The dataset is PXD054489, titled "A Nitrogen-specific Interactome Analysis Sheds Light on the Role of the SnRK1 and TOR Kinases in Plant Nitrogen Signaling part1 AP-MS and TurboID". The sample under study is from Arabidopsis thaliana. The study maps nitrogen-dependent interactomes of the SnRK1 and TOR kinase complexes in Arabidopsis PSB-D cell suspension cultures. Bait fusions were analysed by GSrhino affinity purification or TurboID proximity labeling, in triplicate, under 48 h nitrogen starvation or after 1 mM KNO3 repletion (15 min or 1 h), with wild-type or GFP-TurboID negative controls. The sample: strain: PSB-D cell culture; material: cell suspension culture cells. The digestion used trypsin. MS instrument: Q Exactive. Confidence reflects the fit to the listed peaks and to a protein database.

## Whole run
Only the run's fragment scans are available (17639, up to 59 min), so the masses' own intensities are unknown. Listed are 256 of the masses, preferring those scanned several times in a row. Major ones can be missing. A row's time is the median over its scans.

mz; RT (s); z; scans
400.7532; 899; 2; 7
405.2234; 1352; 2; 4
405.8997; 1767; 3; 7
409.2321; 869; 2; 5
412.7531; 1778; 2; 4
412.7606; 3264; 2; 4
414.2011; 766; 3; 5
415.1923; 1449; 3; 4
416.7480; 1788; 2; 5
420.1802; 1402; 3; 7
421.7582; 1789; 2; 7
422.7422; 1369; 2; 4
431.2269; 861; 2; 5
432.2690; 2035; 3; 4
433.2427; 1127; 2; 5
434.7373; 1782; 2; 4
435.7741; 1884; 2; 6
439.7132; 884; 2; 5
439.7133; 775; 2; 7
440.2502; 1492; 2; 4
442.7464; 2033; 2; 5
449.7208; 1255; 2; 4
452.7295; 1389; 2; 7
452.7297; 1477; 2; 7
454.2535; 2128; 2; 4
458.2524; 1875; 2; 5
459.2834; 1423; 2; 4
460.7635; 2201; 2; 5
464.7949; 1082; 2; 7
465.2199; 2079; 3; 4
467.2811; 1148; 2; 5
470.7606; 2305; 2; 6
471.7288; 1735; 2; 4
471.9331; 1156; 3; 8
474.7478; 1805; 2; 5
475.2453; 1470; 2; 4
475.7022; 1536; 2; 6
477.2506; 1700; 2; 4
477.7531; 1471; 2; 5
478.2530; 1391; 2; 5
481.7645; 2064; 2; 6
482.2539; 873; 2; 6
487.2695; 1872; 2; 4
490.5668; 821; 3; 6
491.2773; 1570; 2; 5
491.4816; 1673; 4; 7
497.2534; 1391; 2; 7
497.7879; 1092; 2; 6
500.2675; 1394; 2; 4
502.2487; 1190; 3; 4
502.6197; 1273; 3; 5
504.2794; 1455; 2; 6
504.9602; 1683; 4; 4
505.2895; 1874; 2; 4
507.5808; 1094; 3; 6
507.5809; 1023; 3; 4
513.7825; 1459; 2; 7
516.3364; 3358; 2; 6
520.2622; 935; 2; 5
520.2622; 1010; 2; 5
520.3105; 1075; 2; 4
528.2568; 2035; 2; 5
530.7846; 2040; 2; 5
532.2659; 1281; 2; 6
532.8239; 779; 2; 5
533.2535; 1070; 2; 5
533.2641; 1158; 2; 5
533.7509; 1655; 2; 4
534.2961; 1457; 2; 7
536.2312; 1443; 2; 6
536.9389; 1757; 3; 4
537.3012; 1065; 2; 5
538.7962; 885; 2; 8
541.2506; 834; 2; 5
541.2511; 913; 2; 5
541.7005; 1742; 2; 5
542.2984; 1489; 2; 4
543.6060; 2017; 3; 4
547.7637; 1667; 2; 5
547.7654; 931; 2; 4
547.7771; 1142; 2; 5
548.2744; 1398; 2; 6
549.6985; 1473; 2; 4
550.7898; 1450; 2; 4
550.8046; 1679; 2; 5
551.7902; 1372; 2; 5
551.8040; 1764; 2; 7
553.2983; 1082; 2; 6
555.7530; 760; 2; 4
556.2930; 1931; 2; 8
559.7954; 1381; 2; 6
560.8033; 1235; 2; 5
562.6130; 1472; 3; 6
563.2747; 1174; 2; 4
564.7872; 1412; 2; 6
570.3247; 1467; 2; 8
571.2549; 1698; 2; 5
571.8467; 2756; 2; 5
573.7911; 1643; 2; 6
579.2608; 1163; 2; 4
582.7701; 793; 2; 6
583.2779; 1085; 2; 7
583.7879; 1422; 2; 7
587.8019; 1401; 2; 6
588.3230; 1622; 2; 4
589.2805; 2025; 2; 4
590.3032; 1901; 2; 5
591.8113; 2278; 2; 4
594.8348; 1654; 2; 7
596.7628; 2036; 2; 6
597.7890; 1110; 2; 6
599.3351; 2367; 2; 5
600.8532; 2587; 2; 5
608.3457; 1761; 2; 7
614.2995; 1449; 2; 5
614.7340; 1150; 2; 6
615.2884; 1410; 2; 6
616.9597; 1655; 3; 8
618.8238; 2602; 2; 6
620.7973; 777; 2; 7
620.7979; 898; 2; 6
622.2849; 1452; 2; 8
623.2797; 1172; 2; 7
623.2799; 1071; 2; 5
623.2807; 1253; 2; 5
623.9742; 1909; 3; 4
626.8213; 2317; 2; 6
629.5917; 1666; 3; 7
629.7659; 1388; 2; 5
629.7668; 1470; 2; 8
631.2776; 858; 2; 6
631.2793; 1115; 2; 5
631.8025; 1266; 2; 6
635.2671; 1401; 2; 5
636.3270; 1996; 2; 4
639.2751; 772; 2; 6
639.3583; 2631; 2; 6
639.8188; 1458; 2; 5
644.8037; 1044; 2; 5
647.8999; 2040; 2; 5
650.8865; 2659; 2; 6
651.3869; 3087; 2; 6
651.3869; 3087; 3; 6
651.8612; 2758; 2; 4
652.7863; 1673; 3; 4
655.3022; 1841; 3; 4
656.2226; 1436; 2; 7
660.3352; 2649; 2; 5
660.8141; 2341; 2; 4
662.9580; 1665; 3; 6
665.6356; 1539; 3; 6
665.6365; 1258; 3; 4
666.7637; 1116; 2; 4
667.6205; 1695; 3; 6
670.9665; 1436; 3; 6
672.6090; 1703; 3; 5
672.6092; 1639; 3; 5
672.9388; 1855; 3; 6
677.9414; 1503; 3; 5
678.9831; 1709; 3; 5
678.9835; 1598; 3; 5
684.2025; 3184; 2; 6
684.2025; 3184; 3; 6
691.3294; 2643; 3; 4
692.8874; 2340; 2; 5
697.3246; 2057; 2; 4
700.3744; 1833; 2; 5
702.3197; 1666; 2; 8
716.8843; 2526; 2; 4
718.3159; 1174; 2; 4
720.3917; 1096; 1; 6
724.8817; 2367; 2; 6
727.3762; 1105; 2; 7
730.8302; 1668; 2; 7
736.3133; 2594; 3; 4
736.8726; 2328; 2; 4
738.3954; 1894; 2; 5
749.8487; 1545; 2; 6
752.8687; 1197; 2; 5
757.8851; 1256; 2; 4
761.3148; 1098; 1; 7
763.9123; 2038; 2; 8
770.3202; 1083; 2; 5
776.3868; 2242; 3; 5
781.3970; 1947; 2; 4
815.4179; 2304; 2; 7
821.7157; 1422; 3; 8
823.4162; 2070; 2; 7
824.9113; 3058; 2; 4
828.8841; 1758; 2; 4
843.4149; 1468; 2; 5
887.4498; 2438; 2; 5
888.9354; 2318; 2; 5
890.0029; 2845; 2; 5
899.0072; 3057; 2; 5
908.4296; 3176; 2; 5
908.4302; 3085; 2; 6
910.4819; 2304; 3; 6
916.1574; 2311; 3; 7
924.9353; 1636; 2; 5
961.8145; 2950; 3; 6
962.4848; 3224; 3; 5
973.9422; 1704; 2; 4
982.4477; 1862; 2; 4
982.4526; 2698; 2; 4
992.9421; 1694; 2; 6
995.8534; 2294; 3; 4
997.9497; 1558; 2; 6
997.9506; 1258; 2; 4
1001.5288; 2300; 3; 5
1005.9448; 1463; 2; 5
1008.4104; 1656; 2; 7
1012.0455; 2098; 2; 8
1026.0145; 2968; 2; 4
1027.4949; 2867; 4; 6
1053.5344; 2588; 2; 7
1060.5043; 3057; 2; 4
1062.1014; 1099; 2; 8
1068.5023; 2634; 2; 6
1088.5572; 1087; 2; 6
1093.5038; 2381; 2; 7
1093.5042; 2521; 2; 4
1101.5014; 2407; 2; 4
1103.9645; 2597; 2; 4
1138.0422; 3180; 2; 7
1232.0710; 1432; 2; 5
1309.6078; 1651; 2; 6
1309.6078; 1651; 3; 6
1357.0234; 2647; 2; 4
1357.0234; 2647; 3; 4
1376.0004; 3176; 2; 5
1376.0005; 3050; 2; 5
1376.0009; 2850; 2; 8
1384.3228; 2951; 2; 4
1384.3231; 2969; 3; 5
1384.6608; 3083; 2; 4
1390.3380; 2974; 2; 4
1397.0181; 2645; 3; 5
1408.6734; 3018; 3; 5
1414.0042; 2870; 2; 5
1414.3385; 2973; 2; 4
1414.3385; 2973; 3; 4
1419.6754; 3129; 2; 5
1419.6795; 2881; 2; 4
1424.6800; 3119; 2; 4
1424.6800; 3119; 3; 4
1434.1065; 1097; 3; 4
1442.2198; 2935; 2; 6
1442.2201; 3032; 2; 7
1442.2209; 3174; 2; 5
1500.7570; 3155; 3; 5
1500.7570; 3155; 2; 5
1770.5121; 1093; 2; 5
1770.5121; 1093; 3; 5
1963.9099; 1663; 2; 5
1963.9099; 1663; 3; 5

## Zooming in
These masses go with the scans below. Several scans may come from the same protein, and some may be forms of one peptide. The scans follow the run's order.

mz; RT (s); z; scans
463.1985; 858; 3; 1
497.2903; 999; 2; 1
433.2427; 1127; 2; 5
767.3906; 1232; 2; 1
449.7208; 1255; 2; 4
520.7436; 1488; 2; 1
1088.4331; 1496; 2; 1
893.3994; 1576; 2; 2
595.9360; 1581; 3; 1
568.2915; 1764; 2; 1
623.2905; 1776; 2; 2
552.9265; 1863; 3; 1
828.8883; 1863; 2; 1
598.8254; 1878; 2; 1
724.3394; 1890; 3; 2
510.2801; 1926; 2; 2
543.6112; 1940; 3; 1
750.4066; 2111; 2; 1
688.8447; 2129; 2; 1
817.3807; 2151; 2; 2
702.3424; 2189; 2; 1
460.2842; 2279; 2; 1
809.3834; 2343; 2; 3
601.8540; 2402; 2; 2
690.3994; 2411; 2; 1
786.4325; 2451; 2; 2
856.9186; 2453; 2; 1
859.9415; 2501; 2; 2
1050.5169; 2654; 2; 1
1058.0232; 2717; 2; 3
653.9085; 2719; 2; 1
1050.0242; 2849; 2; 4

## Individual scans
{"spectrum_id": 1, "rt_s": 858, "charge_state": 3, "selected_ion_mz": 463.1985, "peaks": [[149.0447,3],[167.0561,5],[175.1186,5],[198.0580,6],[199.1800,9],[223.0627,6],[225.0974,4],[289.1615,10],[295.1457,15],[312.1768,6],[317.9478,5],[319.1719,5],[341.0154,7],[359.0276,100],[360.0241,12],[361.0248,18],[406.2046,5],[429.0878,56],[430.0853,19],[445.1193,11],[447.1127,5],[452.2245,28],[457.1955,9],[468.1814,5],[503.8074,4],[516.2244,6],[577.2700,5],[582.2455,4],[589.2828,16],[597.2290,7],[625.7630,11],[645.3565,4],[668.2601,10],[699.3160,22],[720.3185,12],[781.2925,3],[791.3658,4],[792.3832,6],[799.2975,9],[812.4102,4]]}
Fragment assignments:
m/z 452.22: y4+
m/z 589.28: y5+
m/z 295.15: y5++
m/z 720.32: y6+
m/z 625.76: y11++
m/z 289.16: y3+
m/z 668.26: b6+
m/z 457.20: parent-H2O+++
m/z 799.30: b7+
m/z 597.23: b5+
m/z 516.22: y9-NH3++
m/z 175.12: y1+
m/z 468.18: b4+
m/z 791.37: y7+
m/z 225.10: b2+
m/z 582.25: y10++
m/z 781.29: b7-H2O+
Peptide call: HSDQEAMHYGGR, near certain
Protein: Protein SHORT ROOT IN SALT MEDIUM 1 (RSA1, F4IS91)

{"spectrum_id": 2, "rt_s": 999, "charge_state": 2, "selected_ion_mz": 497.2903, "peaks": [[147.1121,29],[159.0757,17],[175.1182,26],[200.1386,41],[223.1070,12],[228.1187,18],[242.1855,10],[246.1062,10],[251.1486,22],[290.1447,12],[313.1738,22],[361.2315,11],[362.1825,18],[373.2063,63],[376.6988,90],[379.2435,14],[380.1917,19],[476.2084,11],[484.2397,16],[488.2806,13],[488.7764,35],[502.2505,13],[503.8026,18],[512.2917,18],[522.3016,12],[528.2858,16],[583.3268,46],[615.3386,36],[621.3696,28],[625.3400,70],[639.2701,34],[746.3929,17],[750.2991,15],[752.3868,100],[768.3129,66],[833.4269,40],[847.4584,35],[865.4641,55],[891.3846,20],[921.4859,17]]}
Fragment assignments:
m/z 752.39: y6+
m/z 376.70: y6++
m/z 373.21: y3+
m/z 488.78: parent-NH3++
m/z 847.46: b7+
m/z 147.11: y1+
m/z 621.37: b5+
m/z 251.15: int LH
m/z 380.19: int HLE
m/z 362.18: int HLE-H2O
m/z 484.24: y4-H2O+
m/z 379.24: b3+
m/z 502.25: y4+
m/z 488.28: parent-H2O++
m/z 361.23: b3-H2O+
m/z 242.19: b2+
Peptide call: KLHLEPEK, near certain
Protein: Phragmoplastin DRP1C (DRP1C, Q8LF21)

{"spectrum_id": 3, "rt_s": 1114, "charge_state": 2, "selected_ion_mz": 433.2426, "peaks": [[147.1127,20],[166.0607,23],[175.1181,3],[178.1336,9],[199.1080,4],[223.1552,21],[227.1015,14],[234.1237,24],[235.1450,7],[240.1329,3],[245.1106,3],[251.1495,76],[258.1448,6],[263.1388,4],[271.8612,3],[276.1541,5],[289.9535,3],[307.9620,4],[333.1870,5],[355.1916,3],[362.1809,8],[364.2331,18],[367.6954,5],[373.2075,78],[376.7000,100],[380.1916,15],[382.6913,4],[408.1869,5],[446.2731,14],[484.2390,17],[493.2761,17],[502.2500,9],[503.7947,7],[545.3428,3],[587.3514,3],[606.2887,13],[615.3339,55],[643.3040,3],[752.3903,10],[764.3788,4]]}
Relative to scan 2, the neutral mass is about 128.10 Da lighter. The peaks in common include scan 2's y1+, y3+, y4+, y6+ and y6++. Moved by the same mass: scan 2's b3+ to 251.15 (b2+ here), b5+ to 493.28 (b4+ here).
Fragment assignments:
m/z 376.70: y6++
m/z 373.21: y3+
m/z 251.15: b2+
m/z 615.33: y5+
m/z 223.16: a2+
m/z 147.11: y1+
m/z 364.23: b3+
m/z 484.24: y4-H2O+
m/z 493.28: b4+
m/z 380.19: int HLE
m/z 227.10: int EP
m/z 752.39: y6+
m/z 502.25: y4+
m/z 362.18: int HLE-H2O
m/z 258.14: y2-H2O+
m/z 367.70: y6-H2O++
m/z 276.15: y2+
m/z 199.11: int EP-CO
Peptide call: LHLEPEK, near certain
Protein: Phragmoplastin DRP1C (DRP1C, Q8LF21)

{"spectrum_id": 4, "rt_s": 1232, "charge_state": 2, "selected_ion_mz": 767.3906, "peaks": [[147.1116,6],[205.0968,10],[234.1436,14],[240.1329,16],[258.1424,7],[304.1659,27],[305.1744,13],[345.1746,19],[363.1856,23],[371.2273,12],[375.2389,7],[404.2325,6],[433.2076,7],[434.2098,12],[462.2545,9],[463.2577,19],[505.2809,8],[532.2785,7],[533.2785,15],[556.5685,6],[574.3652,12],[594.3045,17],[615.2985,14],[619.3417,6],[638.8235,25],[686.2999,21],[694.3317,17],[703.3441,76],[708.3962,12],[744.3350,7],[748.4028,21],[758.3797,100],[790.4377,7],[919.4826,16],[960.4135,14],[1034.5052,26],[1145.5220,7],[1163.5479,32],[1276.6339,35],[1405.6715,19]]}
Fragment assignments:
m/z 758.38: parent-H2O++
m/z 703.34: y12++
m/z 1276.63: y11+
m/z 1163.55: y10+
m/z 1034.51: y9+
m/z 638.82: y11++
m/z 1405.67: y12+
m/z 694.33: b12++
m/z 240.13: b2-H2O+
m/z 919.48: y8+
m/z 615.30: b5+
m/z 960.41: b8+
m/z 574.37: y5+
m/z 371.23: b3+
m/z 790.44: y7+
m/z 744.34: b6+
m/z 1145.52: y10-H2O+
m/z 258.14: b2+
m/z 147.11: y1+
Peptide call: KEIEDETDRITGK, near certain
Protein: Phragmoplastin DRP1C (DRP1C, Q8LF21) (or a close relative)

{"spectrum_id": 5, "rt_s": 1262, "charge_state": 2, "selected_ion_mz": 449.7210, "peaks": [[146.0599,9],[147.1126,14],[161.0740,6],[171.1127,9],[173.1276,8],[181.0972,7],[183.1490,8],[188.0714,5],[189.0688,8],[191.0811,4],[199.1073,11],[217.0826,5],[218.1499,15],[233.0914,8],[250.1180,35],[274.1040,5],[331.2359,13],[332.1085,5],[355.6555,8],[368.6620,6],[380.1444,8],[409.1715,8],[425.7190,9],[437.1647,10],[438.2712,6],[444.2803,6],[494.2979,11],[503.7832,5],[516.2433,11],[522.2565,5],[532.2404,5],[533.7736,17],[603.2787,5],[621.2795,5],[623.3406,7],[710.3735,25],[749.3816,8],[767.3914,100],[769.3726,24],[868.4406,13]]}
Fragment assignments:
m/z 767.39: y7+
m/z 710.37: y6+
m/z 218.15: y2+
m/z 147.11: y1+
m/z 331.24: y3+
m/z 494.30: y4+
m/z 437.16: int GSEY
m/z 380.14: int SEY
m/z 189.07: b2+
m/z 749.38: y7-H2O+
m/z 623.34: y5+
m/z 161.07: a2+
m/z 274.10: int GSE
m/z 217.08: int SE
Peptide call: MGSEYLAK, near certain
Protein: Phragmoplastin DRP1C (DRP1C, Q8LF21) (or a close relative)

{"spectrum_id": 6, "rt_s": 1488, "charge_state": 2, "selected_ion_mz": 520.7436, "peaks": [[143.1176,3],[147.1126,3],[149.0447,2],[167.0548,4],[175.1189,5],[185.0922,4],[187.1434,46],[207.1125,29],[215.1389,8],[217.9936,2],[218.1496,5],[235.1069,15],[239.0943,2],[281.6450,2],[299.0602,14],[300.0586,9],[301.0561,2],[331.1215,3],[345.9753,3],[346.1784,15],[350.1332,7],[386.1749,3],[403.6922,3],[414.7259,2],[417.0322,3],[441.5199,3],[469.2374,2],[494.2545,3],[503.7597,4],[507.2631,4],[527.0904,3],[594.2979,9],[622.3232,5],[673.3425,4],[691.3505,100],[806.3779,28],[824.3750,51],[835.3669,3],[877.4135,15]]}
Fragment assignments:
m/z 691.35: y6+
m/z 207.11: a2+
m/z 806.38: y7+
m/z 877.41: y8+
m/z 235.11: b2+
m/z 346.18: y6++
m/z 594.30: y5+
m/z 350.13: b3+
m/z 175.12: y1+
m/z 673.34: y6-H2O+
m/z 507.26: y4+
m/z 185.09: int PS
m/z 403.69: y7++
Peptide call: YADPSNFAR, near certain
Protein: Protein SHORT ROOT IN SALT MEDIUM 1 (RSA1, F4IS91)

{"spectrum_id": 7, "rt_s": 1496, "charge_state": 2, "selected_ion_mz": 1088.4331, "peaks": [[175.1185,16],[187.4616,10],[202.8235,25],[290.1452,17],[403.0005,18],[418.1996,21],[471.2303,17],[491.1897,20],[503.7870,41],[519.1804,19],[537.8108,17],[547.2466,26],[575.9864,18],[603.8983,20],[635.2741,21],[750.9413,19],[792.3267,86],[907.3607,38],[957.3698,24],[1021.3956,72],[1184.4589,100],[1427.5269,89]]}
Fragment assignments:
m/z 1184.46: y10+
m/z 1427.53: y12+
m/z 792.33: y7+
m/z 1021.40: y9+
m/z 907.36: y8+
m/z 547.25: y4+
m/z 418.20: y3+
m/z 635.27: b7+
m/z 519.18: b6-NH3+
m/z 290.15: y2+
m/z 175.12: y1+
Peptide call: GSGYGNVNNEYNDGGMEQDR, near certain
Protein: hypothetical protein (AT9943_LOCUS1748, A0A7G2DUN1)

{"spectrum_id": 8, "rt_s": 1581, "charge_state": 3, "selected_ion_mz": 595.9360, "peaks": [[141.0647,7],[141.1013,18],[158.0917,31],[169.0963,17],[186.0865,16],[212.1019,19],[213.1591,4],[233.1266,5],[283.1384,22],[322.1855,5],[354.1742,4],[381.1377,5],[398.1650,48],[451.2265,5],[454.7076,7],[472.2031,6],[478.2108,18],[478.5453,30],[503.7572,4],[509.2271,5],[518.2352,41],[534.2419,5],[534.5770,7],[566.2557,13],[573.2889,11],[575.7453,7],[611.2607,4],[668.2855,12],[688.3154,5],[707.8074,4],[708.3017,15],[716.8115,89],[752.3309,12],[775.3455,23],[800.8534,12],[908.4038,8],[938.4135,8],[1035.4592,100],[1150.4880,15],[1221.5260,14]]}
Fragment assignments:
m/z 1035.46: y8+
m/z 716.81: y12++
m/z 398.17: int PNAD
m/z 518.24: y8++
m/z 158.09: a2+
m/z 775.35: y6+
m/z 283.14: b3+
m/z 212.10: int PN
m/z 141.10: int AP-CO
m/z 169.10: int AP
m/z 186.09: b2+
m/z 708.30: y12-NH3++
m/z 1150.49: y9+
m/z 1221.53: y10+
m/z 566.26: int PAPNAD
m/z 668.29: y11++
m/z 800.85: y14++
m/z 752.33: y13++
m/z 573.29: y4+
m/z 938.41: y7+
m/z 534.58: y14+++ iso1
m/z 575.75: y9++
m/z 322.19: y2+
m/z 509.23: y8-H2O++
m/z 688.32: y5+
m/z 534.24: y14+++
m/z 451.23: b5+
m/z 354.17: b4+
m/z 707.81: y12-H2O++
m/z 611.26: y10++
Peptide call: NAPAPNADPYSDNHFR, near certain
Protein: Phragmoplastin DRP1C (DRP1C, Q8LF21)

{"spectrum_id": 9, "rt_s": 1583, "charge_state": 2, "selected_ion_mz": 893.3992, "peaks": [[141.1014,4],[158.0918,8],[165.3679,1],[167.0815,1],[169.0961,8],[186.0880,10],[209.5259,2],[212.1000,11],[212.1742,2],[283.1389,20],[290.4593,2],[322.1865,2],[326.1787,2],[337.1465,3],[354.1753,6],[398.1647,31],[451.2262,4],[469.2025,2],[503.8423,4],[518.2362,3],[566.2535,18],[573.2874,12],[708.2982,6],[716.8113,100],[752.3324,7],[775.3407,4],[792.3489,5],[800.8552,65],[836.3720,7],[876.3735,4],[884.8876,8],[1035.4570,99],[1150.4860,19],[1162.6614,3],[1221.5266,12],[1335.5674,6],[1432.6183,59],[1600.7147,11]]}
Same neutral mass as scan 8, at another charge and at about the same time. The peaks in common include that scan's y6+, y8+, y8++, y9+, y10+, y12++, y13++ and y14++.
Fragment assignments:
m/z 716.81: y12++
m/z 1035.46: y8+
m/z 800.86: y14++
m/z 1432.62: y12+
m/z 398.16: int PNAD
m/z 283.14: b3+
m/z 1150.49: y9+
m/z 566.25: int PAPNAD
m/z 573.29: y4+
m/z 1221.53: y10+
m/z 212.10: int PN
m/z 1600.71: y14+
m/z 186.09: b2+
m/z 169.10: int AP
m/z 158.09: a2+
m/z 884.89: parent-NH3++
m/z 752.33: y13++
m/z 836.37: y15++
m/z 1335.57: y11+
m/z 708.30: y12-NH3++
m/z 354.18: b4+
m/z 792.35: y14-NH3++
m/z 141.10: int AP-CO
m/z 451.23: b5+
m/z 775.34: y6+
m/z 518.24: y8++
m/z 337.15: b4-NH3+
m/z 326.18: a4+
m/z 322.19: y2+
Peptide call: NAPAPNADPYSDNHFR, near certain
Protein: Phragmoplastin DRP1C (DRP1C, Q8LF21)

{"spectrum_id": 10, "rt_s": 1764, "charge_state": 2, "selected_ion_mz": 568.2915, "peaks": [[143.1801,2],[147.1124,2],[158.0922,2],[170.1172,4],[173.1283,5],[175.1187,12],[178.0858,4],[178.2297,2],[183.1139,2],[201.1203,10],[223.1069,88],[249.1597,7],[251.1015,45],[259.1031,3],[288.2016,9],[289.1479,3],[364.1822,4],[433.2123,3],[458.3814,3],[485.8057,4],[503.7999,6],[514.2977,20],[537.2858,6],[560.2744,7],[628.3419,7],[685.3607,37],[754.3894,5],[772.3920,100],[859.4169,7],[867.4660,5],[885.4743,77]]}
Fragment assignments:
m/z 772.39: y7+
m/z 223.11: a2+
m/z 885.47: y8+
m/z 251.10: b2+
m/z 685.36: y6+
m/z 514.30: y4+
m/z 175.12: y1+
m/z 288.20: y2+
m/z 628.34: y5+
m/z 754.39: y7-H2O+
m/z 867.47: y8-H2O+
m/z 364.18: b3+
m/z 259.10: int SGN
m/z 158.09: y1-NH3+
Peptide call: SYLSGNPEIR, near certain
Protein: AP-4 complex subunit mu (AP4M, Q9SB50)

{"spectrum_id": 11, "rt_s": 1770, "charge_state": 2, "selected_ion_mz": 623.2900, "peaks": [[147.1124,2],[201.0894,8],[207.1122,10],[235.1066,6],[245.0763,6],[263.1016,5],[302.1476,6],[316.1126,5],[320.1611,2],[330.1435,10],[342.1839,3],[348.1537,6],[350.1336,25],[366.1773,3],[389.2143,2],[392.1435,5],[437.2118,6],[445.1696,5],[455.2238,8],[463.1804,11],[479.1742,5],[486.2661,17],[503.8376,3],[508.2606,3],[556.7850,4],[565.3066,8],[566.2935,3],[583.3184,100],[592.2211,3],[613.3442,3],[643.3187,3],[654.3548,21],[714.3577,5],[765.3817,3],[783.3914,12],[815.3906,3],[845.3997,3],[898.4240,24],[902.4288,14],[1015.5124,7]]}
Fragment assignments:
m/z 583.32: y6+
m/z 350.13: int SFD
m/z 898.42: y9+
m/z 654.35: y7+
m/z 486.27: y5+
m/z 783.39: y8+
m/z 463.18: b4+
m/z 207.11: int SF-CO
m/z 330.14: b3-H2O+
m/z 201.09: b2+
m/z 348.15: b3+
m/z 235.11: int SF
m/z 245.08: int DE
m/z 437.21: int PPGNA
m/z 316.11: int DEA
m/z 445.17: b4-H2O+
m/z 392.14: int FDE
m/z 479.17: int SFDE
m/z 263.10: int FD
m/z 366.18: int PPGN
m/z 566.29: y6-NH3+
m/z 592.22: b5+
m/z 765.38: y8-H2O+
m/z 320.16: a3+
m/z 389.21: y4+
m/z 147.11: y1+
Peptide call: [Acetyl]-ASFDEAPPGNAK, near certain
Protein: Cytochrome c-1 (CYTC-1, O23138)
Probable second peptide in the scan: MPISSDLNNPR, charge 2, m/z 622.31; its peaks: b3+ 342.18, y5+ 613.34, y8+ 902.43, y9+ 1015.51

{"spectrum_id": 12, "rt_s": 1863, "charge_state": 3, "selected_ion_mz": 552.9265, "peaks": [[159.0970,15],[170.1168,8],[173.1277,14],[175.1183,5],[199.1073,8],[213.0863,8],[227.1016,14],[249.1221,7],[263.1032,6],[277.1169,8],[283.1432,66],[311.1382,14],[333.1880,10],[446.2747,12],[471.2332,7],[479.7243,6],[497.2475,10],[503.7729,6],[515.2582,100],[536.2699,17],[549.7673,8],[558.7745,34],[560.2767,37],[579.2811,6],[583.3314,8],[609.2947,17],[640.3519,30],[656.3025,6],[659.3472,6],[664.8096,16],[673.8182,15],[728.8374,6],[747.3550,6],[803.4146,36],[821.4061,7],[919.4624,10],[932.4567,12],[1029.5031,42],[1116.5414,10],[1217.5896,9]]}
Fragment assignments:
m/z 515.26: y9++
m/z 283.14: a2+
m/z 1029.50: y9+
m/z 803.41: y7+
m/z 558.77: y10++
m/z 640.35: y6+
m/z 609.29: y11++
m/z 664.81: y12-H2O++
m/z 673.82: y12++
m/z 227.10: int PE
m/z 311.14: b2+
m/z 932.46: y8+
m/z 446.27: y4+
m/z 1116.54: y10+
m/z 333.19: y3+
m/z 1217.59: y11+
m/z 583.33: y5+
m/z 199.11: int PE-CO
m/z 277.12: int FE
m/z 549.77: y10-H2O++
m/z 249.12: int FE-CO
m/z 471.23: int YGHL
m/z 747.36: y13++
m/z 175.12: y1+
Peptide call: YFETSPEYGHLASR, near certain
Protein: Phragmoplastin DRP1C (DRP1C, Q8LF21)

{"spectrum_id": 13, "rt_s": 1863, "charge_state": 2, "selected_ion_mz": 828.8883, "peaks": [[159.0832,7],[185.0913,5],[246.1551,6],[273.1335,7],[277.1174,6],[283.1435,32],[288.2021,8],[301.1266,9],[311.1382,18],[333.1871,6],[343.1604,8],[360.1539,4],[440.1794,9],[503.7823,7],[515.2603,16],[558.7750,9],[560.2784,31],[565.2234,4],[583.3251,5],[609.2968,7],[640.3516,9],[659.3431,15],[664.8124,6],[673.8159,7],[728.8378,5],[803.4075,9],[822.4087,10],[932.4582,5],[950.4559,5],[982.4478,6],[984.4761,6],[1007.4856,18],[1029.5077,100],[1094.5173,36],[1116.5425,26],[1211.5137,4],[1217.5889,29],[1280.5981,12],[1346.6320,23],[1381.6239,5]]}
The same neutral mass as scan 12, in a different charge state and at about the same time. Recurring here: scan 12's y8+, y9+, y9++, y10+, y10++, y11+, y11++ and y12++.
Fragment assignments:
m/z 1029.51: y9+
m/z 283.14: a2+
m/z 1217.59: y11+
m/z 1116.54: y10+
m/z 1346.63: y12+
m/z 311.14: b2+
m/z 515.26: y9++
m/z 640.35: y6+
m/z 558.78: y10++
m/z 440.18: b3+
m/z 803.41: y7+
m/z 609.30: y11++
m/z 673.82: y12++
m/z 664.81: y12-H2O++
m/z 333.19: y3+
m/z 277.12: int FE
m/z 932.46: y8+
m/z 185.09: int SP
m/z 583.33: y5+
Peptide call: YFETSPEYGHLASR, near certain
Protein: Phragmoplastin DRP1C (DRP1C, Q8LF21)

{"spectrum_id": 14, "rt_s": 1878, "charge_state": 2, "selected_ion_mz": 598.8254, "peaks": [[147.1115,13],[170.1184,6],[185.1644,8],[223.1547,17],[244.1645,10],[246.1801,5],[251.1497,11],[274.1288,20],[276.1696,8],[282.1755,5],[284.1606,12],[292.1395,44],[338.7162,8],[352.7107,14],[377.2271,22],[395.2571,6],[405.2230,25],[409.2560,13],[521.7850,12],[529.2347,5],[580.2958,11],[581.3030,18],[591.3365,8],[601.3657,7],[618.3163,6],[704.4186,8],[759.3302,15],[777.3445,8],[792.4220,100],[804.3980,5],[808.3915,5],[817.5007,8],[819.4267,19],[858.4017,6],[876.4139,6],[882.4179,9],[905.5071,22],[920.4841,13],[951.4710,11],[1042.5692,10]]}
Fragment assignments:
m/z 792.42: y7+
m/z 292.14: b3+
m/z 405.22: b4+
m/z 905.51: y8+
m/z 377.23: a4+
m/z 274.13: b3-H2O+
m/z 223.15: int HI-CO
m/z 147.11: y1+
m/z 521.79: y9++
m/z 251.15: int HI
m/z 951.47: b9+
m/z 1042.57: y9+
m/z 246.18: y2+
m/z 804.40: b8+
Peptide call: GPHIPNTSFVK, near certain
Protein: Threonine--tRNA ligase, mitochondrial 1 (THRRS, O04630)

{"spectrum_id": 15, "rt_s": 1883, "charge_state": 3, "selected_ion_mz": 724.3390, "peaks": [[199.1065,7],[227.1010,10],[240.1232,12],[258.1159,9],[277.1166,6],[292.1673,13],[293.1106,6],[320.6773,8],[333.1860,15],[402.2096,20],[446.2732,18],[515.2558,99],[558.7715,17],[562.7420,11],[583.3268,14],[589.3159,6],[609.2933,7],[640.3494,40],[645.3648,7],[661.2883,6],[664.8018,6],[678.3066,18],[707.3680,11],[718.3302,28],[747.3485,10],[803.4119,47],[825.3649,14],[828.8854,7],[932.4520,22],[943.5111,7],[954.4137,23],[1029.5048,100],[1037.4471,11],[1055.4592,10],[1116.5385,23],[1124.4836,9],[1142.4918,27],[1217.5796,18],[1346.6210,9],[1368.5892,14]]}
Relative to scan 13, this peptide measures about 514.23 Da heavier. Recurring here: scan 13's y8+, y9+, y9++, y10+, y10++, y11+, y11++ and y12+. Shifted by that mass: that scan's b2+ to 825.36 (b6+ here), b3+ to 954.41 (b7+ here).
Fragment assignments:
m/z 1029.50: y9+
m/z 515.26: y9++
m/z 803.41: y7+
m/z 640.35: y6+
m/z 718.33: parent-H2O+++
m/z 1142.49: b9+
m/z 1116.54: y10+
m/z 954.41: b7+
m/z 932.45: y8+
m/z 402.21: y7++
m/z 446.27: y4+
m/z 1217.58: y11+
m/z 678.31: b5+
m/z 558.77: y10++
m/z 333.19: y3+
m/z 1368.59: b11+
m/z 825.36: b6+
m/z 583.33: y5+
m/z 292.17: y5++
m/z 562.74: b9-H2O++
m/z 1037.45: b8-H2O+
m/z 227.10: int PE
m/z 747.35: y13++
m/z 1055.46: b8+
m/z 1124.48: b9-H2O+
m/z 1346.62: y12+
m/z 320.68: y6++
m/z 609.29: y11++
m/z 828.89: y14++
m/z 199.11: int PE-CO
m/z 277.12: int FE
m/z 293.11: int EY
Peptide call: KEQEYFETSPEYGHLASR, near certain
Protein: Phragmoplastin DRP1C (DRP1C, Q8LF21)

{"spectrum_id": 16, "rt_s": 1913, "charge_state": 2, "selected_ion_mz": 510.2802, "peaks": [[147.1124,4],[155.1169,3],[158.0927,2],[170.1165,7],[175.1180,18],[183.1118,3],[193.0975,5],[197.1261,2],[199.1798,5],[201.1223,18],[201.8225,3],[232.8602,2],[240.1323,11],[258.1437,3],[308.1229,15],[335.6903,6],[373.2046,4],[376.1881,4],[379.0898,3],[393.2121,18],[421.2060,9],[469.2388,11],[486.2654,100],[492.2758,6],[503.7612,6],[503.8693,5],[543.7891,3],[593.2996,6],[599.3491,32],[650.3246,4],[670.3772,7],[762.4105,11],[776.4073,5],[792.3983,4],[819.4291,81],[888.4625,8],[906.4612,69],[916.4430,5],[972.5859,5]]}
Fragment assignments:
m/z 486.27: y4+
m/z 819.43: y7+
m/z 906.46: y8+
m/z 599.35: y5+
m/z 175.12: y1+
m/z 393.21: a4+
m/z 201.12: b2+
m/z 308.12: int SGY
m/z 762.41: y6+
m/z 469.24: y4-NH3+
m/z 240.13: b3-H2O+
m/z 421.21: b4+
m/z 183.11: b2-H2O+
m/z 258.14: b3+
m/z 197.13: int PV
m/z 158.09: y1-NH3+
Peptide call: LSGYIPVDR, near certain
Protein: Protein SHORT ROOT IN SALT MEDIUM 1 (RSA1, F4IS91)

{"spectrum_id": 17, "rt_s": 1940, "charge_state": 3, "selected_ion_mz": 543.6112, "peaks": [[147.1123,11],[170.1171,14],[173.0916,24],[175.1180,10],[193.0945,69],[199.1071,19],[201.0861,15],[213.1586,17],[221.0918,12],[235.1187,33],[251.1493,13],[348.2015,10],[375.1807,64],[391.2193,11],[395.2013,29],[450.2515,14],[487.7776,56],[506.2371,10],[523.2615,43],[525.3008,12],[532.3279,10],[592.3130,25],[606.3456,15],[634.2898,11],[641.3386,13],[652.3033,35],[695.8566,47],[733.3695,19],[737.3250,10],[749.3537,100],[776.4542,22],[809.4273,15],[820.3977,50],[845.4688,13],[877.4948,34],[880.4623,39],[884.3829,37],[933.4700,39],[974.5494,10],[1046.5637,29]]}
Fragment assignments:
m/z 749.35: y6+
m/z 193.09: a2+
m/z 375.18: y6++
m/z 820.40: y7+
m/z 695.86: y12-H2O++
m/z 523.26: y4+
m/z 933.47: y8+
m/z 880.46: b8+
m/z 652.30: y5+
m/z 235.12: int PH
m/z 395.20: y3+
m/z 1046.56: y9+
m/z 592.31: y10++
m/z 809.43: b7+
m/z 251.15: int HL
m/z 221.09: b2+
m/z 634.29: y5-H2O+
m/z 175.12: y1+
m/z 348.20: int PHL
m/z 506.24: y4-NH3+
Peptide call: GYQPHLIAPEQGYR, near certain
Protein: Phragmoplastin DRP1C (DRP1C, Q8LF21) (or a close relative)

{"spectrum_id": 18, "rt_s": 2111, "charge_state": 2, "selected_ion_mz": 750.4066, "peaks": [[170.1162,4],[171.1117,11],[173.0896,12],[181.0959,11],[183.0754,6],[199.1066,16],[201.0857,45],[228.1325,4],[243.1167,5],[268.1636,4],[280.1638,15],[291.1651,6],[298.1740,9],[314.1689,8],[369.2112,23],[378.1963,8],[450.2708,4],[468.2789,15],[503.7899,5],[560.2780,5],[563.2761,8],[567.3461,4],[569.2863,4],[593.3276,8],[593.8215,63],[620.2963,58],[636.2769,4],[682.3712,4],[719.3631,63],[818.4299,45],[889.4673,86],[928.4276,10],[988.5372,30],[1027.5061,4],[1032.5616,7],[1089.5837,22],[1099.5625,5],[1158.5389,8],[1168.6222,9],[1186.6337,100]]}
Fragment assignments:
m/z 1186.63: y13+
m/z 889.47: y10+
m/z 719.36: y8+
m/z 593.82: y13++
m/z 620.30: y7+
m/z 818.43: y9+
m/z 201.09: b2+
m/z 988.54: y11+
m/z 369.21: int PTVA
m/z 1089.58: y12+
m/z 199.11: int PT
m/z 468.28: int PTVAV
m/z 280.16: int PTV-H2O
m/z 173.09: a2+
m/z 171.11: int VA
m/z 181.10: int PT-H2O
m/z 298.17: int PTV
m/z 1168.62: y13-H2O+
m/z 378.20: y4+
m/z 563.28: y6+
m/z 314.17: b3+
m/z 593.33: b6-H2O+
m/z 183.08: b2-H2O+
m/z 291.17: y3+
m/z 682.37: b7+
m/z 567.35: int PTVAVV
Peptide call: EALPTVAVVGGQSSGK, near certain
Protein: Phragmoplastin DRP1C (DRP1C, Q8LF21) (or a close relative)

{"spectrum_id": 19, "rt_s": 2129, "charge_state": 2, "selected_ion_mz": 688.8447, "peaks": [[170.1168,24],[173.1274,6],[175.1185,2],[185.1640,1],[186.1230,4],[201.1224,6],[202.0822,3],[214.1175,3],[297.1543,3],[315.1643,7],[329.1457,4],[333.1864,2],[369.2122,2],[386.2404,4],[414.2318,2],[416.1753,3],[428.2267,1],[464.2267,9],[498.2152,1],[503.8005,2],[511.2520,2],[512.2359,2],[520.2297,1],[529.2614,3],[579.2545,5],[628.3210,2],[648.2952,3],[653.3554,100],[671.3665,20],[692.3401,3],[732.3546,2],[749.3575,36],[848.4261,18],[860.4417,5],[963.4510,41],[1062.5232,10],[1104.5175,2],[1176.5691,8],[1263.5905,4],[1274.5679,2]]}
Fragment assignments:
m/z 963.45: y9+
m/z 749.36: y7+
m/z 848.43: y8+
m/z 1062.52: y10+
m/z 464.23: y4+
m/z 1176.57: y11+
m/z 315.16: b3+
m/z 173.13: a2+
m/z 201.12: b2+
m/z 579.25: y5+
m/z 1263.59: y12+
m/z 186.12: int NV-CO
m/z 386.24: a4+
m/z 329.15: int NVD
m/z 692.34: y6+
m/z 529.26: b5+
m/z 214.12: int NV
m/z 202.08: int SN
m/z 297.15: b3-H2O+
m/z 416.18: int SNVD
m/z 512.24: b5-NH3+
m/z 175.12: y1+
m/z 414.23: b4+
m/z 511.25: b5-H2O+
m/z 333.19: y3+
m/z 628.32: b6+
Peptide call: LSNVDVGIDMGTR, near certain
Protein: ABC transporter F family member 4 (ABCF4, Q9M1H3)

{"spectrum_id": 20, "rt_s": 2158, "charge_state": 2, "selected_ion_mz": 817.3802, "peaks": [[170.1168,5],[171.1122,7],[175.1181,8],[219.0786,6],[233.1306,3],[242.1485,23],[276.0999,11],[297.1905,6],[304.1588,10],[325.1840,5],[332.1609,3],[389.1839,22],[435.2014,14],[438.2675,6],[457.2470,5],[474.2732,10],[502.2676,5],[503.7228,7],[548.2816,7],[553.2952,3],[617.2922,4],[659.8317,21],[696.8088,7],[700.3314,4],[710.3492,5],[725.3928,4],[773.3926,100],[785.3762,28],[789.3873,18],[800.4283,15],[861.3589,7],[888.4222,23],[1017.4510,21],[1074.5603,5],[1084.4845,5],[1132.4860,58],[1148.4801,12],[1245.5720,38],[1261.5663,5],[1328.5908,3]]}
Fragment assignments:
m/z 773.39: y6+
m/z 1132.49: y9+
m/z 1245.57: y10+
m/z 785.38: parent-CH4SO++
m/z 242.15: b3+
m/z 888.42: y7+
m/z 389.18: b4+
m/z 1017.45: y8+
m/z 435.20: y3+
m/z 276.10: int GAM[Oxidation]
m/z 304.16: y2+
m/z 474.27: a5+
m/z 175.12: y1+
m/z 861.36: b8+
m/z 171.11: b2+
m/z 548.28: y4+
m/z 696.81: y11++
m/z 438.27: b5-CH4SO+
m/z 219.08: int AM[Oxidation]
m/z 325.18: b4-CH4SO+
m/z 502.27: b5+
m/z 617.29: b6+
m/z 553.30: b6-CH4SO+
m/z 332.16: int AM[Oxidation]L
Peptide call: LGAM[Oxidation]LDEDPQLMER, near certain
Protein: Phragmoplastin DRP1C (DRP1C, Q8LF21)

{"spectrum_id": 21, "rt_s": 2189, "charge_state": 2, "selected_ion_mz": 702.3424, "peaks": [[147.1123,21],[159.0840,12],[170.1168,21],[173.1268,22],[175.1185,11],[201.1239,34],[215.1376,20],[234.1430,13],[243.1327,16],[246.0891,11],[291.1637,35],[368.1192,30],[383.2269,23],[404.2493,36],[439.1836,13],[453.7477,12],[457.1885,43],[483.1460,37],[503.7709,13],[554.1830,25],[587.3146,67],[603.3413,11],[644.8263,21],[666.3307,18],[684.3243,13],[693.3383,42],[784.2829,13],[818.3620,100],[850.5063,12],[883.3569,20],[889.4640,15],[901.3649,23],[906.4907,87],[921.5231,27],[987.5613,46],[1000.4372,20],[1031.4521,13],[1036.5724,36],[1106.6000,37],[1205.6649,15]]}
Fragment assignments:
m/z 587.31: y11++
m/z 693.34: parent-H2O++
m/z 483.15: b4+
m/z 1036.57: y10+
m/z 404.25: y4+
m/z 291.16: y3+
m/z 201.12: int TV
m/z 368.12: b3+
m/z 554.18: b5+
m/z 901.36: b8+
m/z 173.13: int TV-CO
m/z 644.83: y12++
m/z 147.11: y1+
m/z 883.36: b8-H2O+
m/z 1000.44: b9+
m/z 234.14: y2+
m/z 784.28: b7-H2O+
m/z 850.51: y8+
Peptide call: DDHDAFTVVIGSK, near certain
Protein: ABC transporter F family member 4 (ABCF4, Q9M1H3)

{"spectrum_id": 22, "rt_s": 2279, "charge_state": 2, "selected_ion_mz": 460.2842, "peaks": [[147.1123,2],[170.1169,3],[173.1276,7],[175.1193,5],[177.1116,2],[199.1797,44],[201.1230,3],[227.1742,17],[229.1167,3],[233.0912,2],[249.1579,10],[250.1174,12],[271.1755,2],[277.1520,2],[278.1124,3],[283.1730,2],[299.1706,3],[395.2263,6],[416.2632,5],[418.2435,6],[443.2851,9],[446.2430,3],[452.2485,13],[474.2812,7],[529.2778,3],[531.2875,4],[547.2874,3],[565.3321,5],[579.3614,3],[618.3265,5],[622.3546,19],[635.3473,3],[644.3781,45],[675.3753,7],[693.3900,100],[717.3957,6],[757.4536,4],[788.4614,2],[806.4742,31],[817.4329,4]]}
Fragment assignments:
m/z 693.39: y7+
m/z 199.18: a2+
m/z 806.47: y8+
m/z 622.35: y6+
m/z 227.17: b2+
m/z 452.25: y4+
m/z 675.38: y7-H2O+
m/z 395.23: y3+
m/z 565.33: y5+
m/z 299.17: int AGLG
m/z 147.11: y1+
m/z 283.17: y5++
m/z 788.46: y8-H2O+
Peptide call: ILAGLGFTK, near certain
Protein: ABC transporter F family member 4 (ABCF4, Q9M1H3)

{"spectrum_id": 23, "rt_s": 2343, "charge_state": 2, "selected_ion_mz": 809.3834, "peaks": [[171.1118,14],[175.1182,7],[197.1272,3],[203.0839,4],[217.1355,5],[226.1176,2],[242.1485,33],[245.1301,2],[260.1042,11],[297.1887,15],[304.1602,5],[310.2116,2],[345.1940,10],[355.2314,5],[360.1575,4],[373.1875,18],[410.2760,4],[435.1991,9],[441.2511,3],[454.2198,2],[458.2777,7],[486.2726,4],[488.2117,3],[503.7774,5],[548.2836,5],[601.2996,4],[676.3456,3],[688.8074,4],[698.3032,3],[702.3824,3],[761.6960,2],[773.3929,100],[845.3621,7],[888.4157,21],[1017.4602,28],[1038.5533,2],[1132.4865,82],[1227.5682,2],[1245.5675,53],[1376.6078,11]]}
Against scan 20, the neutral mass is about 15.99 Da lighter. Recurring here: that scan's y2+, y3+, y4+, y6+, y7+, y8+, y9+ and y10+. Moved by the same mass, divided by the ion's charge: that scan's b4+ to 373.19, b5+ to 486.27, b6+ to 601.30, b8+ to 845.36, y11++ to 688.81.
Fragment assignments:
m/z 773.39: y6+
m/z 1132.49: y9+
m/z 1245.57: y10+
m/z 242.15: b3+
m/z 1017.46: y8+
m/z 888.42: y7+
m/z 373.19: b4+
m/z 171.11: b2+
m/z 260.10: int GAM
m/z 1376.61: y11+
m/z 345.19: a4+
m/z 435.20: y3+
m/z 458.28: a5+
m/z 845.36: b8+
m/z 175.12: y1+
m/z 304.16: y2+
m/z 217.14: int ML-CO
m/z 548.28: y4+
m/z 360.16: int MLD
m/z 486.27: b5+
m/z 601.30: b6+
m/z 688.81: y11++
m/z 203.08: int AM
m/z 676.35: y5+
m/z 245.13: int ML
m/z 1227.57: y10-H2O+
m/z 226.12: int PQ
Peptide call: LGAMLDEDPQLMER, near certain
Protein: Phragmoplastin DRP1C (DRP1C, Q8LF21)

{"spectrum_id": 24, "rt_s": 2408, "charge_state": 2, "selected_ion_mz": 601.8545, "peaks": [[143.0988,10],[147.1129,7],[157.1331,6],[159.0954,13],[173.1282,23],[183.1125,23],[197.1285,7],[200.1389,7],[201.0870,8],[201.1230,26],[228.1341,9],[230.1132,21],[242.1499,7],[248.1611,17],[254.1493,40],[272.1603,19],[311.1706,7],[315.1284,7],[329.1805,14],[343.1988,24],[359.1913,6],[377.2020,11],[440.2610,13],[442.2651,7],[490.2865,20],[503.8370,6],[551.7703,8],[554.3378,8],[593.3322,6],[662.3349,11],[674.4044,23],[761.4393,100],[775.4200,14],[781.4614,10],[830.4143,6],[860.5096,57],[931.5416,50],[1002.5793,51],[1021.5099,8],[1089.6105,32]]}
Fragment assignments:
m/z 761.44: y7+
m/z 860.51: y8+
m/z 1002.58: y10+
m/z 931.54: y9+
m/z 254.15: b3-H2O+
m/z 1089.61: y11+
m/z 201.12: b2+
m/z 343.20: b4+
m/z 183.11: b2-H2O+
m/z 674.40: y6+
m/z 173.13: a2+
m/z 230.11: int SAA
m/z 490.29: y4+
m/z 272.16: b3+
m/z 248.16: y2+
m/z 329.18: int SAAV
m/z 377.20: y3+
m/z 242.15: int AAV
m/z 442.27: b5+
m/z 147.11: y1+
m/z 359.19: y3-H2O+
m/z 593.33: parent-NH3++
Peptide call: LSAAVSAILETK, near certain
Protein: hypothetical protein (AT9943_LOCUS18056, A0A7G2F4B9)

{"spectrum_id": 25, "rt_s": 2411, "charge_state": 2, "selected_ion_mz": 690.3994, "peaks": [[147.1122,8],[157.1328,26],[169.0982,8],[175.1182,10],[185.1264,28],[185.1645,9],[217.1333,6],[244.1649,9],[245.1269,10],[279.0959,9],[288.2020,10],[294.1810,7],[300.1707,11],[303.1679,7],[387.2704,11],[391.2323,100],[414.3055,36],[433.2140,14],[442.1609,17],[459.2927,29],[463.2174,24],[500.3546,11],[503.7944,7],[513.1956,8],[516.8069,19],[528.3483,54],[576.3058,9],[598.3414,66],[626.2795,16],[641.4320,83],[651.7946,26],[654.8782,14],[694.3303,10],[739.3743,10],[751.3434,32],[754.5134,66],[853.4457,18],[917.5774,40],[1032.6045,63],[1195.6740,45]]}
Fragment assignments:
m/z 641.43: y5+
m/z 598.34: y9++
m/z 754.51: y6+
m/z 1032.60: y8+
m/z 528.35: y4+
m/z 1195.67: y9+
m/z 917.58: y7+
m/z 414.31: y3+
m/z 459.29: y7++
m/z 185.13: b2+
m/z 157.13: a2+
m/z 463.22: b4+
m/z 516.81: y8++
m/z 442.16: int YDY
m/z 626.28: b5+
m/z 654.88: y10++
m/z 279.10: int YD
m/z 147.11: y1+
Peptide call: ALYDYLLNPK[Trimethyl]K, very likely
Protein: Cytochrome c-1 (CYTC-1, O23138)

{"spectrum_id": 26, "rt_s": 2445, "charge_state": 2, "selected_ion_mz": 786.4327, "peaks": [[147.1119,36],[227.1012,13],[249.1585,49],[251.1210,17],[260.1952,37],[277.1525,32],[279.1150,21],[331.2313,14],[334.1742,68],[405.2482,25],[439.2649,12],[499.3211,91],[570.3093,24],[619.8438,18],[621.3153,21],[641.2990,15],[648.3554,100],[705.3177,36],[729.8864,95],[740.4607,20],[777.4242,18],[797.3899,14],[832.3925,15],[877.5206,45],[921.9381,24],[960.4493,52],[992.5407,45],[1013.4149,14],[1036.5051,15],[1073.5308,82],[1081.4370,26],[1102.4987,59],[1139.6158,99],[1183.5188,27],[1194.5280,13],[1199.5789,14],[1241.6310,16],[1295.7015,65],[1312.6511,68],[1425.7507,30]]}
Fragment assignments:
m/z 648.36: y12++
m/z 1139.62: y10+
m/z 729.89: y13++
m/z 499.32: y5+
m/z 1073.53: b9+
m/z 1312.65: b12+
m/z 334.17: b3+
m/z 1295.70: y12+
m/z 960.45: b8+
m/z 249.16: a2+
m/z 877.52: y8+
m/z 992.54: y9+
m/z 260.20: y2+
m/z 147.11: y1+
m/z 277.15: b2+
m/z 1425.75: b13+
m/z 570.31: y10++
m/z 621.32: b11++
m/z 740.46: y7+
m/z 777.42: parent-H2O++
m/z 619.84: y11++
m/z 1241.63: b11+
m/z 832.39: b7+
m/z 331.23: y3+
m/z 439.26: y8++
Peptide call: IYGVFDHQLPAALK, near certain
Protein: Phragmoplastin DRP1C (DRP1C, Q8LF21)

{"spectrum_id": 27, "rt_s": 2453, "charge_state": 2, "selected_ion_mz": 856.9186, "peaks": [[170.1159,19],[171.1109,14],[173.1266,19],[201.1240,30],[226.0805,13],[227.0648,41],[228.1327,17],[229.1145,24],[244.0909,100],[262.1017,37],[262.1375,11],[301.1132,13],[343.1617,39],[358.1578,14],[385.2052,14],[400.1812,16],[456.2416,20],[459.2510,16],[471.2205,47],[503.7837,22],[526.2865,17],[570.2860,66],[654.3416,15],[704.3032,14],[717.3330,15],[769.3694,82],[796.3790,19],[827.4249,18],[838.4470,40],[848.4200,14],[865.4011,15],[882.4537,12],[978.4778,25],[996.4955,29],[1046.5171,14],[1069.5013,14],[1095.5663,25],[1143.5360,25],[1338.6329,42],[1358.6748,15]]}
Fragment assignments:
m/z 244.09: y2-H2O+
m/z 570.29: b6+
m/z 1338.63: b13+
m/z 343.16: int VQD
m/z 262.10: y2+
m/z 201.12: int SI
m/z 996.50: b10+
m/z 978.48: b10-H2O+
m/z 1143.54: y10+
m/z 1095.57: b11+
m/z 229.11: int DI
m/z 456.24: int IVQD
m/z 173.13: int SI-CO
m/z 796.38: b8+
m/z 228.13: int VQ
m/z 526.29: int PESIV
m/z 400.18: int VDGQ
m/z 865.40: b9-H2O+
m/z 654.34: int PESIVQ
m/z 717.33: y6+
m/z 848.42: parent-NH3++
m/z 1046.52: y9+
m/z 385.21: b4+
m/z 171.11: b2+
m/z 358.16: y3-NH3+
m/z 301.11: int DGQ
Peptide call: VAVDGQPESIVQDIEN, near certain
Protein: Phragmoplastin DRP1C (DRP1C, Q8LF21) (or a close relative)

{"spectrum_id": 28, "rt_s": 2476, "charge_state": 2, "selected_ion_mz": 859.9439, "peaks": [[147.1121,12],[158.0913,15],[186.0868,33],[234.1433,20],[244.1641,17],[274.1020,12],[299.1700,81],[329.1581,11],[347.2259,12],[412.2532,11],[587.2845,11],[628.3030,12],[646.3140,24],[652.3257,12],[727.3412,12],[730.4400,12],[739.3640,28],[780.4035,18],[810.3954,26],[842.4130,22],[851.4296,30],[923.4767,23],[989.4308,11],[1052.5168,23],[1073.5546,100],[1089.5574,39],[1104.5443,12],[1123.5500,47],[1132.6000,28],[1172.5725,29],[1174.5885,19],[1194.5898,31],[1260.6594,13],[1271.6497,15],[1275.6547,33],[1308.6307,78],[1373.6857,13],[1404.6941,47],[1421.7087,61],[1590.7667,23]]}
Fragment assignments:
m/z 1073.55: y10+
m/z 1404.69: y13+
m/z 1275.65: y12+
m/z 851.43: parent-NH3++
m/z 646.31: b5+
m/z 1590.77: y14+
m/z 234.14: y2+
m/z 730.44: y7+
m/z 147.11: y1+
m/z 628.30: b5-H2O+
m/z 347.23: y3+
m/z 587.28: b10++
m/z 989.43: b8+
Peptide call: KWETTPMDIAAQISK, near certain
Protein: Threonine--tRNA ligase, mitochondrial 1 (THRRS, O04630)

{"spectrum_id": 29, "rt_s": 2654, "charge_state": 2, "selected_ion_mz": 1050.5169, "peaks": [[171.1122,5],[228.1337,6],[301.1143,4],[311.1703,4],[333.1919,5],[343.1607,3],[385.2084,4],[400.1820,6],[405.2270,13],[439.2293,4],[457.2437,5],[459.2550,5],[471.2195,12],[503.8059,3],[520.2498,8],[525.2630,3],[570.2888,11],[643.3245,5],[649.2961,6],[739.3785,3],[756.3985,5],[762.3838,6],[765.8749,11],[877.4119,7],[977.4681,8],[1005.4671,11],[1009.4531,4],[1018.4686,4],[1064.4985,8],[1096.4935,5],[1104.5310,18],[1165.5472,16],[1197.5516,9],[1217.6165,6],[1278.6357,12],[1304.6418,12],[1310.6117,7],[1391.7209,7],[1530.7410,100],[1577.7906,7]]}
Compared with scan 27, this peptide measures about 387.20 Da heavier. The peaks in common include scan 27's b2+, b4+ and b6+. Shifted by that mass: that scan's y2+ to 649.30 (y5+ here), y6+ to 1104.53 (y9+ here), y10+ to 1530.74 (y13+ here).
Fragment assignments:
m/z 1530.74: y13+
m/z 1104.53: y9+
m/z 405.23: y3+
m/z 1304.64: y11+
m/z 765.87: y13++
m/z 570.29: b6+
m/z 1005.47: y8+
m/z 520.25: y4+
m/z 877.41: y7+
m/z 1217.62: y10+
m/z 400.18: int VDGQ
m/z 762.38: y6+
m/z 228.13: int VQ
m/z 649.30: y5+
m/z 171.11: b2+
m/z 301.11: int DGQ
m/z 385.21: b4+
m/z 343.16: int VQD
Peptide call: VAVDGQPESIVQDIEN[Deamidated]MVR, near certain
Protein: Phragmoplastin DRP1C (DRP1C, Q8LF21) (or a close relative)

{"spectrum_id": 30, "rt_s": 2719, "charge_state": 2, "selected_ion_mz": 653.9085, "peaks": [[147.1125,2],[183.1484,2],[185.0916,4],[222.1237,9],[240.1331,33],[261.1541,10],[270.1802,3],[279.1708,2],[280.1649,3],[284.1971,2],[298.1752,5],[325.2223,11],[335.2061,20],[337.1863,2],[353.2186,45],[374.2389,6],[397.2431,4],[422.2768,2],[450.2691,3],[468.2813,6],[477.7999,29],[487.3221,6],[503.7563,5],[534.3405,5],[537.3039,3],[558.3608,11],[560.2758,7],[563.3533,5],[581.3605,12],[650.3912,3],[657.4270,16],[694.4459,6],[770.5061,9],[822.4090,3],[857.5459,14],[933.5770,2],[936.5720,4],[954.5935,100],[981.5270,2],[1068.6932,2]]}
Fragment assignments:
m/z 954.59: y9+
m/z 353.22: b3+
m/z 240.13: b2+
m/z 477.80: y9++
m/z 335.21: b3-H2O+
m/z 657.43: y6+
m/z 857.55: y8+
m/z 581.36: int PSIVAL
m/z 558.36: y5+
m/z 325.22: a3+
m/z 261.15: y2+
m/z 770.51: y7+
m/z 222.12: b2-H2O+
m/z 487.32: y4+
m/z 374.24: y3+
m/z 468.28: int PSIVA
m/z 534.34: y10++
m/z 298.18: int IPS
m/z 397.24: int PSIV
m/z 185.09: int PS
m/z 936.57: y9-H2O+
m/z 280.16: int IPS-H2O
m/z 537.30: b5+
m/z 450.27: b4+
m/z 650.39: b6+
m/z 933.58: b9+
m/z 147.11: y1+
m/z 422.28: a4+
m/z 284.20: int IVA
Peptide call: [Gln->pyro-Glu]-QKIPSIVALINK, near certain
Protein: Phragmoplastin DRP1C (DRP1C, Q8LF21)

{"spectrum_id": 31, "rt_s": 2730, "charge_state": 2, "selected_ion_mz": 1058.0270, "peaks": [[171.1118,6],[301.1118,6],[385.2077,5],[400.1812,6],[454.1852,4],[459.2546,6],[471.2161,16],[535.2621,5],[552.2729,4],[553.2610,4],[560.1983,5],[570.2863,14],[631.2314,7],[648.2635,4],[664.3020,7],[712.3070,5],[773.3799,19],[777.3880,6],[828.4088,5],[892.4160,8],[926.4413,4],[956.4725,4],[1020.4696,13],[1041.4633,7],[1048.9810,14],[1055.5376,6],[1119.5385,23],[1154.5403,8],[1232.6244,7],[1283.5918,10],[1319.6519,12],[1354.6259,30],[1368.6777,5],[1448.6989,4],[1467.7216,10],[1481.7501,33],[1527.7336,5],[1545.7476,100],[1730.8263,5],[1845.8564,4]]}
Against scan 29, the neutral mass is about 15.02 Da heavier. Recurring here: scan 29's b2+, b4+ and b6+. Moved by the same mass: scan 29's y4+ to 535.26, y5+ to 664.30, y6+ to 777.39, y7+ to 892.42, y8+ to 1020.47.
Fragment assignments:
m/z 1545.75: y13+
m/z 1481.75: y13-CH4SO+
m/z 1119.54: y9+
m/z 773.38: y13++
m/z 570.29: b6+
m/z 1020.47: y8+
m/z 1319.65: y11+
m/z 892.42: y7+
m/z 1232.62: y10+
m/z 664.30: y5+
m/z 1055.54: y9-CH4SO+
m/z 777.39: y6+
m/z 301.11: int DGQ
m/z 400.18: int VDGQ
m/z 171.11: b2+
m/z 1527.73: y13-H2O+
m/z 535.26: y4+
m/z 828.41: y14-H2O++
m/z 1730.83: y15+
m/z 385.21: b4+
m/z 1448.70: y12+
m/z 553.26: b6-NH3+
m/z 1845.86: y16+
m/z 956.47: y8-CH4SO+
m/z 552.27: b6-H2O+
Peptide call: VAVDGQPESIVQDIENM[Oxidation]VR, near certain
Protein: Phragmoplastin DRP1C (DRP1C, Q8LF21) (or a close relative)

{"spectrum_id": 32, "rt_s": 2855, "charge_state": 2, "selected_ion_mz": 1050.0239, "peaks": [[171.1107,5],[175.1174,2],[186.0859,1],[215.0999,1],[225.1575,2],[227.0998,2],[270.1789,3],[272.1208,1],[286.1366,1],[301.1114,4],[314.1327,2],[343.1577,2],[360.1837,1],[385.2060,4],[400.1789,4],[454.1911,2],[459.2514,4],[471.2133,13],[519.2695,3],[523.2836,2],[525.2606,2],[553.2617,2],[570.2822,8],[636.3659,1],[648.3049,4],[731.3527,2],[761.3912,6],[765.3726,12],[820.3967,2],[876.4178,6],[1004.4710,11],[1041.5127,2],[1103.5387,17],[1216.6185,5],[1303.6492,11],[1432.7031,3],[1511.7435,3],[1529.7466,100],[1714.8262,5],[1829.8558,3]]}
Relative to scan 29, this peptide measures about 0.99 Da lighter. The peaks in common include scan 29's b2+, b4+ and b6+. Moved by the same mass: scan 29's y4+ to 519.27, y5+ to 648.30, y6+ to 761.39, y7+ to 876.42, y8+ to 1004.47.
Fragment assignments:
m/z 1529.75: y13+
m/z 1103.54: y9+
m/z 765.37: y13++
m/z 1303.65: y11+
m/z 1004.47: y8+
m/z 570.28: b6+
m/z 761.39: y6+
m/z 876.42: y7+
m/z 1216.62: y10+
m/z 1714.83: y15+
m/z 171.11: b2+
m/z 400.18: int VDGQ
m/z 301.11: int DGQ
m/z 648.30: y5+
m/z 385.21: b4+
m/z 1511.74: y13-H2O+
m/z 1829.86: y16+
m/z 519.27: y4+
m/z 270.18: b3+
m/z 1432.70: y12+
m/z 553.26: b6-NH3+
m/z 1041.51: parent-NH3++
m/z 820.40: y14-H2O++
m/z 227.10: int PE
m/z 175.12: y1+
m/z 343.16: int VQD
m/z 314.13: int PES
m/z 186.09: int GQ
m/z 286.14: int AVD
m/z 215.10: int VD
m/z 272.12: int VDG
Peptide call: VAVDGQPESIVQDIENMVR, near certain
Protein: Phragmoplastin DRP1C (DRP1C, Q8LF21) (or a close relative)

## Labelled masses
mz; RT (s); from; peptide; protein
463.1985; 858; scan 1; HSDQEAMHYGGR; RSA1
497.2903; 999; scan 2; KLHLEPEK; DRP1C
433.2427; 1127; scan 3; LHLEPEK; DRP1C
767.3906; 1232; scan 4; KEIEDETDRITGK; DRP1C (or a close relative)
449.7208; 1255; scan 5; MGSEYLAK; DRP1C (or a close relative)
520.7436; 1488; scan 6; YADPSNFAR; RSA1
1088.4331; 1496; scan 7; GSGYGNVNNEYNDGGMEQDR; hypothetical protein (A0A7G2DUN1)
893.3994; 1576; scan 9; NAPAPNADPYSDNHFR; DRP1C
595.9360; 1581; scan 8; NAPAPNADPYSDNHFR; DRP1C
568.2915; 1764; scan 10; SYLSGNPEIR; AP4M
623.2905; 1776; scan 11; [Acetyl]-ASFDEAPPGNAK; CYTC-1
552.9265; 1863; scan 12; YFETSPEYGHLASR; DRP1C
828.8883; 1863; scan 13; YFETSPEYGHLASR; DRP1C
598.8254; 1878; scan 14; GPHIPNTSFVK; THRRS
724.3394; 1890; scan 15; KEQEYFETSPEYGHLASR; DRP1C
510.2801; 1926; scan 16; LSGYIPVDR; RSA1
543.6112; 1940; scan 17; GYQPHLIAPEQGYR; DRP1C (or a close relative)
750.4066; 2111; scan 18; EALPTVAVVGGQSSGK; DRP1C (or a close relative)
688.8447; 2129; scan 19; LSNVDVGIDMGTR; ABCF4
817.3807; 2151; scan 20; LGAM[Oxidation]LDEDPQLMER; DRP1C
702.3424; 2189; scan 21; DDHDAFTVVIGSK; ABCF4
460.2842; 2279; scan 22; ILAGLGFTK; ABCF4
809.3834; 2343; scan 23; LGAMLDEDPQLMER; DRP1C
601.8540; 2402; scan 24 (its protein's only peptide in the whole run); LSAAVSAILETK; hypothetical protein (A0A7G2F4B9) (rests on one peptide)
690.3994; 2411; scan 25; ALYDYLLNPK[Trimethyl]K; CYTC-1
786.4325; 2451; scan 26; IYGVFDHQLPAALK; DRP1C
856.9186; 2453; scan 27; VAVDGQPESIVQDIEN; DRP1C (or a close relative)
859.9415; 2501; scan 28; KWETTPMDIAAQISK; THRRS
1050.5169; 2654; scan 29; VAVDGQPESIVQDIEN[Deamidated]MVR; DRP1C (or a close relative)
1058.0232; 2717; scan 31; VAVDGQPESIVQDIENM[Oxidation]VR; DRP1C (or a close relative)
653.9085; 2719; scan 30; [Gln->pyro-Glu]-QKIPSIVALINK; DRP1C
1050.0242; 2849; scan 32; VAVDGQPESIVQDIENMVR; DRP1C (or a close relative)

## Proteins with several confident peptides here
- Scans 1, 6 and 16: 3 peptides of Protein SHORT ROOT IN SALT MEDIUM 1 (RSA1, F4IS91). These scans cover residues 150-158, 181-189 and 239-250 of its 1340 residues.
- Scans 2, 3, 4, 5, 8, 9, 12, 13, 15, 17, 18, 20, 23, 26, 27, 29, 30, 31 and 32: 14 peptides of Phragmoplastin DRP1C (DRP1C, Q8LF21). These scans cover residues 33-48, 106-118, 150-168, 261-286, 298-309, 361-374, 396-409, 495-502, 509-524 and 577-590 of its 614 residues. 6 of the peptides could also come from a close relative.
- Scans 11 and 25: 2 peptides of Cytochrome c-1 (CYTC-1, O23138). These scans cover residues 2-13 and 72-82 of its 114 residues.
- Scans 14 and 28: 2 peptides of Threonine--tRNA ligase, mitochondrial 1 (THRRS, O04630). These scans cover residues 89-103 and 257-267 of its 709 residues.
- Scans 19, 21 and 22: 3 peptides of ABC transporter F family member 4 (ABCF4, Q9M1H3). These scans cover residues 134-146, 302-310 and 513-525 of its 723 residues.